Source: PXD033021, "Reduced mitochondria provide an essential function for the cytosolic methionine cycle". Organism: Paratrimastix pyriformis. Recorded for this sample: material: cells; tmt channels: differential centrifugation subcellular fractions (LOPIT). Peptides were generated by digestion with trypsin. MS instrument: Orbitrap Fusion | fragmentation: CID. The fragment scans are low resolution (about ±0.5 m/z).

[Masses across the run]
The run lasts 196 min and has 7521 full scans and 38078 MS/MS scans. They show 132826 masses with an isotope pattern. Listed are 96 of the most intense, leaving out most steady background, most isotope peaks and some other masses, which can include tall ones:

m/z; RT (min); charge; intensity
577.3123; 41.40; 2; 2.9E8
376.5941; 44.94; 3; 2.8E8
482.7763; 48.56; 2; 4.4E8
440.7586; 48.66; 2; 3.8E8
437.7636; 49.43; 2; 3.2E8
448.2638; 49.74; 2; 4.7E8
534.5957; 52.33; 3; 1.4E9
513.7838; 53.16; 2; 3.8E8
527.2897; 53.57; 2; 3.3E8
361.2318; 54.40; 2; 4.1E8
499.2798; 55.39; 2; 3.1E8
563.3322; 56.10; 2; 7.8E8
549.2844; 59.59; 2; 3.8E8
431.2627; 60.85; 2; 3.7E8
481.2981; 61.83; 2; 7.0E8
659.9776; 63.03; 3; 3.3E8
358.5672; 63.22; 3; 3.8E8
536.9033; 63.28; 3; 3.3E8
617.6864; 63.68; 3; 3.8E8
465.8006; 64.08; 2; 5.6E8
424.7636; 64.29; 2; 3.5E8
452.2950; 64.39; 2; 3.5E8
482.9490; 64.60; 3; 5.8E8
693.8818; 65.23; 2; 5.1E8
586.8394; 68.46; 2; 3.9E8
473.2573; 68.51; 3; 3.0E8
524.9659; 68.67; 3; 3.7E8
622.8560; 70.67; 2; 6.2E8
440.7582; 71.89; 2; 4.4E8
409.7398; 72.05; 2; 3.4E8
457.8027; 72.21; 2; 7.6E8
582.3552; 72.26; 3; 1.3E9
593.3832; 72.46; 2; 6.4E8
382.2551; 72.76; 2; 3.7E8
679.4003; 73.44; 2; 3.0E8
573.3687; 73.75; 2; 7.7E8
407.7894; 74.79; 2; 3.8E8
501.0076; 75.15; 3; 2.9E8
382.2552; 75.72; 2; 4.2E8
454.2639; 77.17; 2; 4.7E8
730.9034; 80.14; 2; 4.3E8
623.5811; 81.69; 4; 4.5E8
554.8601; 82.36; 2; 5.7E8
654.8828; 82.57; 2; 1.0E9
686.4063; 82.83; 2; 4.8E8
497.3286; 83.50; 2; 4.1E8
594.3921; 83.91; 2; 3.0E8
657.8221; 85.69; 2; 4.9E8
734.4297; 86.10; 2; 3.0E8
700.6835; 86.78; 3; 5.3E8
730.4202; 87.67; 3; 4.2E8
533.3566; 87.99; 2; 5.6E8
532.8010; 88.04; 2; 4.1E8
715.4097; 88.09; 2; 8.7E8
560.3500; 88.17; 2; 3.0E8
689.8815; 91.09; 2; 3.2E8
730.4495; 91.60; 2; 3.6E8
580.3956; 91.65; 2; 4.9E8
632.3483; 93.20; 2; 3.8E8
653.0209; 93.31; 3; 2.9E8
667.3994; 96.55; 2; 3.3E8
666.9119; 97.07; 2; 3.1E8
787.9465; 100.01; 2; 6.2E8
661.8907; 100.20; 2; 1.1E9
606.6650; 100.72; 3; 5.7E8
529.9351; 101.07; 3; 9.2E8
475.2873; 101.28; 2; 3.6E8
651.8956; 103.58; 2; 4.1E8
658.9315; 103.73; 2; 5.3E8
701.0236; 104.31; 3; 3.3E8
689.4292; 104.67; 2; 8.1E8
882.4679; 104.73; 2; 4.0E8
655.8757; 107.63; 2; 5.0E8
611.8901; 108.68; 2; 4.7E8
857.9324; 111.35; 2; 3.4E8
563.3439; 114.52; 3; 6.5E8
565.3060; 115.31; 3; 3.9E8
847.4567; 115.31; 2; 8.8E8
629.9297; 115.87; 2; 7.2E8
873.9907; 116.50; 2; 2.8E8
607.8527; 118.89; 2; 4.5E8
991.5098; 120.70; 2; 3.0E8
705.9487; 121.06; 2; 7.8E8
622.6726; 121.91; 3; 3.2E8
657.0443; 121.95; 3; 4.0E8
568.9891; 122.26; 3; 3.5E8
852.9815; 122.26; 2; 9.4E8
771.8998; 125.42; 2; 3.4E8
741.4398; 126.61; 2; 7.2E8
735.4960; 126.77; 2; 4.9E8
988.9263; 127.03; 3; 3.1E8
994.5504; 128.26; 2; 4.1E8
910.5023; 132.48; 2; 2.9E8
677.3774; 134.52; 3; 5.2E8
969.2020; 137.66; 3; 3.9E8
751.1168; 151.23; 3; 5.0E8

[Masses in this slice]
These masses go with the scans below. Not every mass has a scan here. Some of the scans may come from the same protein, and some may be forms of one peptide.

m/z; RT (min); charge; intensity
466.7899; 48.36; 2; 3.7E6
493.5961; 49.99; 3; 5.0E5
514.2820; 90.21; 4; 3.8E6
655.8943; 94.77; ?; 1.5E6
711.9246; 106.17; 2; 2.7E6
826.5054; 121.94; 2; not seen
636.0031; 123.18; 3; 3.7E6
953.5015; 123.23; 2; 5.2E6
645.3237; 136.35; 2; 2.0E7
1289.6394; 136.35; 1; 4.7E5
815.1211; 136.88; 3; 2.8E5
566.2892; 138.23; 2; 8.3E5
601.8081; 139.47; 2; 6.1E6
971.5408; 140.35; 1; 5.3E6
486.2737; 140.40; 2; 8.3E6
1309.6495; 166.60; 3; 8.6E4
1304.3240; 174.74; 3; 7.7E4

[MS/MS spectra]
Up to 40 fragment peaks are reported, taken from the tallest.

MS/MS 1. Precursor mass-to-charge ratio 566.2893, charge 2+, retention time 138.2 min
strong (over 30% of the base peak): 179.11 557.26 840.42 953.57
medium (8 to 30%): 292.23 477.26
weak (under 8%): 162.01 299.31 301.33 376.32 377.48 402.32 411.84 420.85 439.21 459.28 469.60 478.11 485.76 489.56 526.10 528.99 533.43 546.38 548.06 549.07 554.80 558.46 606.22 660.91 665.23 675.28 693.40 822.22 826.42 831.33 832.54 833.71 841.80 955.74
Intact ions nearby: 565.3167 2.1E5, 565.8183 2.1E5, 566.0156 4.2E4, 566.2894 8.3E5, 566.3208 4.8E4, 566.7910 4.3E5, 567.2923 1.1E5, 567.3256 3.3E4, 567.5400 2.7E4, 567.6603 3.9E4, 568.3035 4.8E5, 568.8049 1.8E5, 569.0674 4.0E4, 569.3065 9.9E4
Matched peaks: y(1) +C(cam) = 179.11, y(2) +L = 292.23, y(3) +F = 439.21, y(4) +S = 526.10, b(1) +(tmt)-A = 301.33, b(4) +TGF = 606.22, b(5) +S = 693.40, b(6) +F = 840.42, b(7) +L = 953.57, p-H2O++ = 557.26
Suggested sequence: (tmt)-ATGFSFLC(cam) (near certain, 99%)
From: Pyruvate:ferredoxin oxidoreductase (PAPYR_5359, A0ABQ8UHW7)

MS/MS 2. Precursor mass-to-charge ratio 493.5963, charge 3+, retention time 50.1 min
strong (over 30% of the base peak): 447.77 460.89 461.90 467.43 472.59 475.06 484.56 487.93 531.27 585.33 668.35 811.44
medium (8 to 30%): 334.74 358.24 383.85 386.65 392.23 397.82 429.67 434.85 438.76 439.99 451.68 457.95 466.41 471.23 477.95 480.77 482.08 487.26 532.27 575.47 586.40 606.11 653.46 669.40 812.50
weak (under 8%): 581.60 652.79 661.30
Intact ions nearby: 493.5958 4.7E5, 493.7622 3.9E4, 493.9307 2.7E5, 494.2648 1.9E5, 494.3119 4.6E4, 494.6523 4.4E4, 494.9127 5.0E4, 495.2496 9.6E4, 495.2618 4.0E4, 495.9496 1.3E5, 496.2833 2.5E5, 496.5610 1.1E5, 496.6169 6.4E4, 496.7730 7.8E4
Matched peaks: y(4) = 531.27, y(5) +H = 668.35, y(5)++ = 334.74, y(7)++ +PE = 447.77, b(2) +(tmt)-GA = 358.24, b(3) +L = 471.23, b(4) +N = 585.33, b(6) +PE = 811.44, b(7)++ +H = 475.06, b(10)++ +PQM = 652.79, p-H2O+++ = 487.93, y(4) isotope = 532.27, b(4) isotope = 586.40, y(5) isotope = 669.40, b(6) isotope = 812.50
Suggested sequence: (tmt)-GALNPEHPQMR (near certain, 99%)
From: Pyruvate:ferredoxin oxidoreductase (PAPYR_5359, A0ABQ8UHW7)

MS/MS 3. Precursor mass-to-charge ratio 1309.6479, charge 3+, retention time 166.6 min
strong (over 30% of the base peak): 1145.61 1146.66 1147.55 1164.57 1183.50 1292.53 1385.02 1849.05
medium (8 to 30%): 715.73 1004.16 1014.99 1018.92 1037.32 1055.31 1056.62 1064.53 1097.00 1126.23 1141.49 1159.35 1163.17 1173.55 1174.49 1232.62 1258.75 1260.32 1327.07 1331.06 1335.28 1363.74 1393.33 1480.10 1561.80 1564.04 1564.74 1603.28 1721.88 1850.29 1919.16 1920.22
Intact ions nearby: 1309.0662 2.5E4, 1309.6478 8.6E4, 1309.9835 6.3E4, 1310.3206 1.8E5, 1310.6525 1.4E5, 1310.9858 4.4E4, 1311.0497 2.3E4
Matched peaks: y(9) = 1145.61, y(10) +L = 1258.75, y(13) +YAA = 1564.04, b(14) = 1849.05, b(16)++ +AS = 1004.16, b(22)++ = 1335.28, y(9) isotope = 1146.66
Suggested sequence: (tmt)-GTAQQPEIYFQ(deam)LLEASNNEYAALPEIVQEQM(ox)R (long shot, 10%); or (tmt)-GTAQQ(deam)PEIYFQLLEASNNEYAALPEIVQEQM(ox)R (long shot, 10%); or (tmt)-GTAQ(deam)QPEIYFQLLEASNNEYAALPEIVQEQM(ox)R (long shot, 10%); or (tmt)-GTAQQPEIYFQLLEASN(deam)NEYAALPEIVQEQM(ox)R (long shot, 5%); or something unlisted (likely, 65%)
These differ only in where the modification sits.
From: Pyruvate:ferredoxin oxidoreductase (PAPYR_5359, A0ABQ8UHW7), if the peptide is right

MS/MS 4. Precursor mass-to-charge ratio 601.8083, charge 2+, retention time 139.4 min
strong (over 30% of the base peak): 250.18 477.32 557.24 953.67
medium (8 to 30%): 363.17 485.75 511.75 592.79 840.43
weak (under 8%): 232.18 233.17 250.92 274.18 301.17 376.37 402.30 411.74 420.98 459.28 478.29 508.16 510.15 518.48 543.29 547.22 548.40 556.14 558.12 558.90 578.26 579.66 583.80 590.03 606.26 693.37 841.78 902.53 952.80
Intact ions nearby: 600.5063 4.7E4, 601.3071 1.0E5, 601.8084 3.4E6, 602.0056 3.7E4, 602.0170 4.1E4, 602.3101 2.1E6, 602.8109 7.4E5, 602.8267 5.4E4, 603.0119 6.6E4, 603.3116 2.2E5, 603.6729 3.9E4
Compared with scan 1, the neutral mass is about 71.04 Da heavier. The peaks in common include scan 1's b(1), b(5), b(6) and b(7). Shifted by that mass: that scan's y(1) to 250.18 (y(2) here), y(2) to 363.17 (y(3) here), y(3) to 510.15 (y(4) here).
Matched peaks: y(2) +C(cam)A = 250.18, y(3) +L = 363.17, y(4) +F = 510.15, b(1) +(tmt)-A = 301.17, b(2) +T = 402.30, b(3) +G = 459.28, b(5) +FS = 693.37, b(6) +F = 840.43, b(7) +L = 953.67, y(2)-H2O = 232.18, a(4) = 578.26, p-H2O++ = 592.79
Suggested sequence: (tmt)-ATGFSFLC(cam)A (near certain, 99%)
From: Pyruvate:ferredoxin oxidoreductase (PAPYR_5359, A0ABQ8UHW7)

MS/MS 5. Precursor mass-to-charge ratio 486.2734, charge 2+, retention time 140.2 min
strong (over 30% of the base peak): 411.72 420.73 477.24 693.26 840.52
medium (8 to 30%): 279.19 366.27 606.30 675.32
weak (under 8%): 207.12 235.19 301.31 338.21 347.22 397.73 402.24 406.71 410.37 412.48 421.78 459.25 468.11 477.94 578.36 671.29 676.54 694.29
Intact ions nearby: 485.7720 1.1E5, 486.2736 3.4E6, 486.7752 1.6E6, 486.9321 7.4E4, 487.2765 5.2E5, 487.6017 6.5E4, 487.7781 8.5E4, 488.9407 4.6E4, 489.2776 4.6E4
Compared with scan 1, this peptide measures about 160.03 Da lighter. Shared peaks include that scan's b(4), b(5) and b(6). Shifted by that mass: that scan's y(3) to 279.19 (y(2) here), y(4) to 366.27 (y(3) here).
Matched peaks: y(2) +FL = 279.19, y(3) +S = 366.27, b(2) +(tmt)-AT = 402.24, b(3) +G = 459.25, b(4) +F = 606.30, b(5) +S = 693.26, b(6) +F = 840.52, b(5)-H2O = 675.32, p-H2O++ = 477.24, b(5) isotope = 694.29
Suggested sequence: (tmt)-ATGFSFL (near certain, 99%)
From: Pyruvate:ferredoxin oxidoreductase (PAPYR_5359, A0ABQ8UHW7)

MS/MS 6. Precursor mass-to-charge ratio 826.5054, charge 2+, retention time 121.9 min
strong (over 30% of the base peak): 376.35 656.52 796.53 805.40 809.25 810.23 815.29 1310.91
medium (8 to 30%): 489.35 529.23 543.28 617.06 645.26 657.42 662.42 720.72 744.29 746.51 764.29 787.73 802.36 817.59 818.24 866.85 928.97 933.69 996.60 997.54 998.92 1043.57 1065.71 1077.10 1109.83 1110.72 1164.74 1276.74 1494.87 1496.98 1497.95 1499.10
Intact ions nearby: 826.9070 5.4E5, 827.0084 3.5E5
Matched peaks: y(1) +K(tmt) = 376.35, y(2) +I = 489.35, y(4) +EQ = 746.51, y(6) +SY = 996.60, y(7) +L = 1109.83, b(3) +(tmt)-ISI = 543.28, b(4) +L = 656.52, b(9) = 1276.74, p-H2O++ = 817.59
Suggested sequence: (tmt)-ISILSYEQIK(tmt) (near certain, 99%)
From: Pyruvate:ferredoxin oxidoreductase (PAPYR_5359, A0ABQ8UHW7)

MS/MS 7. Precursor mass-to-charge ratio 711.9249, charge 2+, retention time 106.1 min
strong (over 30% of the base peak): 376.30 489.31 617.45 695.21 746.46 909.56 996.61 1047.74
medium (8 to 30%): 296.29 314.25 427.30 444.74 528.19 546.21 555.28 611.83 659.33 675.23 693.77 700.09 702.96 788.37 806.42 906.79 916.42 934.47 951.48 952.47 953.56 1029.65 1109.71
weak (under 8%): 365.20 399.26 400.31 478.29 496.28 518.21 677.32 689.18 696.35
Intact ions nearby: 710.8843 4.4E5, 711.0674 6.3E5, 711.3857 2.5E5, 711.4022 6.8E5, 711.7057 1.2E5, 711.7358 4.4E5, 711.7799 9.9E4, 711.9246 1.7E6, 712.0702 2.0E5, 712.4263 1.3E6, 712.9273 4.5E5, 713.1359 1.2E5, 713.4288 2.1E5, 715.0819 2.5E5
Against scan 6, this peptide measures about 229.16 Da lighter. Recurring here: that scan's y(1), y(2), y(4), y(6) and y(7). Shifted by that mass: that scan's b(3) to 314.25, b(4) to 427.30, b(9) to 1047.74.
Matched peaks: y(1) +K(tmt) = 376.30, y(2) +I = 489.31, y(3) +Q = 617.45, y(4) +E = 746.46, y(5) +Y = 909.56, y(6) +S = 996.61, y(7) +L = 1109.71, y(7)++ = 555.28, y(8)++ +I = 611.83, b(3) +ISI = 314.25, b(4) +L = 427.30, b(6) +SY = 677.32, b(7) +E = 806.42, b(8) +Q = 934.47, b(9) +I = 1047.74, b(3)-H2O = 296.29, b(5)-H2O = 496.28, b(6)-H2O = 659.33, b(7)-H2O = 788.37, b(8)-H2O = 916.42, b(9)-H2O = 1029.65, a(4) = 399.26, p-H2O++ = 702.96
Suggested sequence: ISILSYEQIK(tmt) (near certain, 99%)
From: Pyruvate:ferredoxin oxidoreductase (PAPYR_5359, A0ABQ8UHW7)

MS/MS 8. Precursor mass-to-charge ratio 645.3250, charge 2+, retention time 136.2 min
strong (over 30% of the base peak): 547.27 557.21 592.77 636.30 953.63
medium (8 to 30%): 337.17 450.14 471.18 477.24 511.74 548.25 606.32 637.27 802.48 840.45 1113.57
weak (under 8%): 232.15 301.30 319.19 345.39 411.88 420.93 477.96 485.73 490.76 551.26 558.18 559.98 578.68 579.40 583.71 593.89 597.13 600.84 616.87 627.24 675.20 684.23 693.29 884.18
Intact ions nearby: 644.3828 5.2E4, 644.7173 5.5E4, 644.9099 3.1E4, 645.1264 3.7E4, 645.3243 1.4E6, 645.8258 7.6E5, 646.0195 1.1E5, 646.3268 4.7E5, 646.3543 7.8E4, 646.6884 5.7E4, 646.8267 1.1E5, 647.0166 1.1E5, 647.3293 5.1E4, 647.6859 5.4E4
Against scan 4, this peptide measures about 87.03 Da heavier. Recurring here: scan 4's b(1), b(5), b(6) and b(7). Shifted by that mass: scan 4's y(2) to 337.17 (y(3) here), y(3) to 450.14 (y(4) here), y(4) to 597.13 (y(5) here).
Matched peaks: y(3) +C(cam)AS = 337.17, y(4) +L = 450.14, y(5) +F = 597.13, y(6) +S = 684.23, b(1) +(tmt)-A = 301.30, b(4) +TGF = 606.32, b(5) +S = 693.29, b(6) +F = 840.45, b(7) +L = 953.63, b(8) +C(cam) = 1113.57, y(3)-H2O = 319.19, y(5)-H2O = 579.40, p-H2O++ = 636.30
Suggested sequence: (tmt)-ATGFSFLC(cam)AS (near certain, 99%)
From: Pyruvate:ferredoxin oxidoreductase (PAPYR_5359, A0ABQ8UHW7)

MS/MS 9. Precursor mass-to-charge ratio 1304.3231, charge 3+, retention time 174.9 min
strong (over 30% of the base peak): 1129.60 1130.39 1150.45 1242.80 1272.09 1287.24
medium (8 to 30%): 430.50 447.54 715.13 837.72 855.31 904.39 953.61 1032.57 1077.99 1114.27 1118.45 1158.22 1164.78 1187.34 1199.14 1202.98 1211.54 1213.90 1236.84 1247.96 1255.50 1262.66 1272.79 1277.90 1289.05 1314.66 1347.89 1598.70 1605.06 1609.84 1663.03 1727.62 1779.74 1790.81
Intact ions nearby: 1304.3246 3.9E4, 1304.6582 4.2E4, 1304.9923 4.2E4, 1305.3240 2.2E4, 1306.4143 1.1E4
Matched peaks: y(8) = 1032.57, y(9) +P = 1129.60, y(10) +L = 1242.80, y(15) = 1790.81, y(27)++ = 1598.70
Suggested sequence: (tmt)-GTAQQPEIYFQLLEASNNEYAALPEIVQEQMR as its M+1 isotope (toss-up, 40%); or (tmt)-GTAQQPEIYFQLLEASN(deam)NEYAALPEIVQEQMR (long shot, 5%); or something unlisted (toss-up, 55%)
The 1 Da shift has two readings: isotope or deamidation.
From: Pyruvate:ferredoxin oxidoreductase (PAPYR_5359, A0ABQ8UHW7), if the peptide is right

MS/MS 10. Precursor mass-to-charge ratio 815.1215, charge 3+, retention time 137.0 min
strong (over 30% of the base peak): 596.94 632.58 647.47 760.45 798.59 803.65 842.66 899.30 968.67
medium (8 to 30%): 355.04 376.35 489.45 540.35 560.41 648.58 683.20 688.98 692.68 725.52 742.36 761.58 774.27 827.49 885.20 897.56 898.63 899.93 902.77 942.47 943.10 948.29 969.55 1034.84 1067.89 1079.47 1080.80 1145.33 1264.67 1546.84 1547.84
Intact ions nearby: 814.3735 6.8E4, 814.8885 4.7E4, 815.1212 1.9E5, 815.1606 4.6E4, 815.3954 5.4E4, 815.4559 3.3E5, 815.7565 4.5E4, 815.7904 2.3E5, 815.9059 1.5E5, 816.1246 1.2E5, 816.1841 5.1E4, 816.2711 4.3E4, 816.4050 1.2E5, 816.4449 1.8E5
Matched peaks: y(1) +K(tmt) = 376.35, y(2) +L = 489.45, y(3) +A = 560.41, y(4) +S = 647.47, y(5) +L = 760.45, y(6) +H = 897.56, y(7) +A = 968.67, y(8) +V = 1067.89, y(11)++ +LAL = 683.20, b(7) = 1079.47, b(7)++ = 540.35, b(8)++ +L = 596.94, b(9)++ +A = 632.58, b(10)++ +L = 688.98, b(12) +VA = 1546.84, b(12)++ = 774.27, b(13)++ +H = 842.66, b(14)++ +L = 899.30, b(15)++ +S = 942.47, b(17)++ +AL = 1034.84, y(4) isotope = 648.58, y(5) isotope = 761.58, b(12) isotope = 1547.84
Suggested sequence: (tmt)-SVQEC(cam)MDLALVAHLSALK(tmt) (near certain, 99%)
From: Pyruvate:ferredoxin oxidoreductase (PAPYR_5359, A0ABQ8UHW7)

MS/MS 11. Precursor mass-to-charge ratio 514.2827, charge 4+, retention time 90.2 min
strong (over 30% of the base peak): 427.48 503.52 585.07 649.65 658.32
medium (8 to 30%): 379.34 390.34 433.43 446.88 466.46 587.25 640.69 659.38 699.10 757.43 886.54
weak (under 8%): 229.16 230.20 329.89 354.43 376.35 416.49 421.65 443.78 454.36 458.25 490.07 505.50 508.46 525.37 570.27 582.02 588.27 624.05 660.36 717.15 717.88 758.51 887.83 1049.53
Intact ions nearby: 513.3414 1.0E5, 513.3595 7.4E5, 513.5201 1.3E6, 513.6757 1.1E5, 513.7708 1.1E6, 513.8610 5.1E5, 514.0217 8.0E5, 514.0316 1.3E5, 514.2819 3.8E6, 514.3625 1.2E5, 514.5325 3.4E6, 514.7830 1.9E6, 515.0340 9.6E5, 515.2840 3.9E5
Matched peaks: y(1) +K(tmt) = 376.35, y(4)++ +HGH = 354.43, y(6)++ +NA = 446.88, y(7)++ +L = 503.52, y(8)++ +Y = 585.07, y(9)++ +E = 649.65, y(9)+++ = 433.43, y(10)++ +V = 699.10, y(10)+++ = 466.46, y(11)+++ +A = 490.07, b(2) +(tmt)-VE = 458.25, b(3) +E = 587.25, b(4) +A = 658.32, b(5) +V = 757.43, b(5)++ = 379.34, b(6) +E = 886.54, b(7) +Y = 1049.53, b(7)++ = 525.37, y(9)-H2O+++ = 427.48, y(9)-H2O++ or y(9)-NH3++ = 640.69, b(3) isotope = 588.27, b(4) isotope = 659.38, b(5) isotope = 758.51
Suggested sequence: (tmt)-VEEAVEYLNAHGHK(tmt) (near certain, 99%)
From: Pyruvate:ferredoxin oxidoreductase (PAPYR_5359, A0ABQ8UHW7)

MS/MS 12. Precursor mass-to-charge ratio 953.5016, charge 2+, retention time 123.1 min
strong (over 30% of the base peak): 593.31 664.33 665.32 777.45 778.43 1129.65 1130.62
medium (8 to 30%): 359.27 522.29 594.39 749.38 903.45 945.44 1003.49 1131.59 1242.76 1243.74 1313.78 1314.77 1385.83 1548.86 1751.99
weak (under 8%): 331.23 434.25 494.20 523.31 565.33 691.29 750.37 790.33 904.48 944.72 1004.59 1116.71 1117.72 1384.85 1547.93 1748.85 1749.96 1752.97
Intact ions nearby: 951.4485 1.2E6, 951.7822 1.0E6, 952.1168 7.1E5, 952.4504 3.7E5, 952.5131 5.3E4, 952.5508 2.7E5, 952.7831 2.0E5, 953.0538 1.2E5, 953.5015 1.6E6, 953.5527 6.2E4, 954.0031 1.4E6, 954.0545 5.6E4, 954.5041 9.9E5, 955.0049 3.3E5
Matched peaks: y(3) +QMR = 434.25, y(5) +QE = 691.29, y(6) +V = 790.33, y(7) +I = 903.45, y(9) +PE = 1129.65, y(10) +L = 1242.76, y(11) +A = 1313.78, y(12) +A = 1384.85, y(13) +Y = 1547.93, b(1) +(tmt)-E = 359.27, b(2) +Y = 522.29, b(3) +A = 593.31, b(4) +A = 664.33, b(5) +L = 777.45, b(7) +PE = 1003.49, b(8) +I = 1116.71, a(1) = 331.23, a(2) = 494.20, a(5) = 749.38, p-H2O++ = 944.72, p-NH3++ = 945.44, b(2) isotope = 523.31, b(3) isotope = 594.39, b(4) isotope = 665.32, b(5) isotope = 778.43, b(7) isotope = 1004.59
Suggested sequence: (tmt)-EYAALPEIVQEQMR (near certain, 99%)
From: Pyruvate:ferredoxin oxidoreductase (PAPYR_5359, A0ABQ8UHW7)

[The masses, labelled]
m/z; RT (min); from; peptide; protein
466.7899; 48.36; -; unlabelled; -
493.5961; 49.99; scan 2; (tmt)-GALNPEHPQMR; Pyruvate:ferredoxin oxidoreductase (A0ABQ8UHW7)
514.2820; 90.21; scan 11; (tmt)-VEEAVEYLNAHGHK(tmt); Pyruvate:ferredoxin oxidoreductase (A0ABQ8UHW7)
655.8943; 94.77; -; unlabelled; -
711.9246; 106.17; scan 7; ISILSYEQIK(tmt); Pyruvate:ferredoxin oxidoreductase (A0ABQ8UHW7)
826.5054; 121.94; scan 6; (tmt)-ISILSYEQIK(tmt); Pyruvate:ferredoxin oxidoreductase (A0ABQ8UHW7)
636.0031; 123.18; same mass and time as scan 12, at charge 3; (tmt)-EYAALPEIVQEQMR; Pyruvate:ferredoxin oxidoreductase (A0ABQ8UHW7)
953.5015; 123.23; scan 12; (tmt)-EYAALPEIVQEQMR; Pyruvate:ferredoxin oxidoreductase (A0ABQ8UHW7)
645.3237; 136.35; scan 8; (tmt)-ATGFSFLC(cam)AS; Pyruvate:ferredoxin oxidoreductase (A0ABQ8UHW7)
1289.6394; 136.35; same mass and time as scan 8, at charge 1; (tmt)-ATGFSFLC(cam)AS; Pyruvate:ferredoxin oxidoreductase (A0ABQ8UHW7)
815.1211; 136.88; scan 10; (tmt)-SVQEC(cam)MDLALVAHLSALK(tmt); Pyruvate:ferredoxin oxidoreductase (A0ABQ8UHW7)
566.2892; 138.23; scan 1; (tmt)-ATGFSFLC(cam); Pyruvate:ferredoxin oxidoreductase (A0ABQ8UHW7)
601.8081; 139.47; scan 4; (tmt)-ATGFSFLC(cam)A; Pyruvate:ferredoxin oxidoreductase (A0ABQ8UHW7)
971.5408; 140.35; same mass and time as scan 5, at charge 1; (tmt)-ATGFSFL; Pyruvate:ferredoxin oxidoreductase (A0ABQ8UHW7)
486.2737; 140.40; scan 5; (tmt)-ATGFSFL; Pyruvate:ferredoxin oxidoreductase (A0ABQ8UHW7)
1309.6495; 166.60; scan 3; (tmt)-GTAQQPEIYFQ(deam)LLEASNNEYAALPEIVQEQM(ox)R (only a guess); Pyruvate:ferredoxin oxidoreductase (A0ABQ8UHW7), if the peptide is right
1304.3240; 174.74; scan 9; (tmt)-GTAQQPEIYFQLLEASNNEYAALPEIVQEQMR as its M+1 isotope (only a guess); Pyruvate:ferredoxin oxidoreductase (A0ABQ8UHW7), if the peptide is right

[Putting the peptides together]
- Scans 1, 2, 4, 5, 6, 7, 8, 10, 11 and 12: 9 peptides of Pyruvate:ferredoxin oxidoreductase (PAPYR_5359, A0ABQ8UHW7). These scans cover residues 134-161, 182-191, 205-215, 234-247 and 282-295 of its 1200 residues. Scans 3 and 9 may belong here too.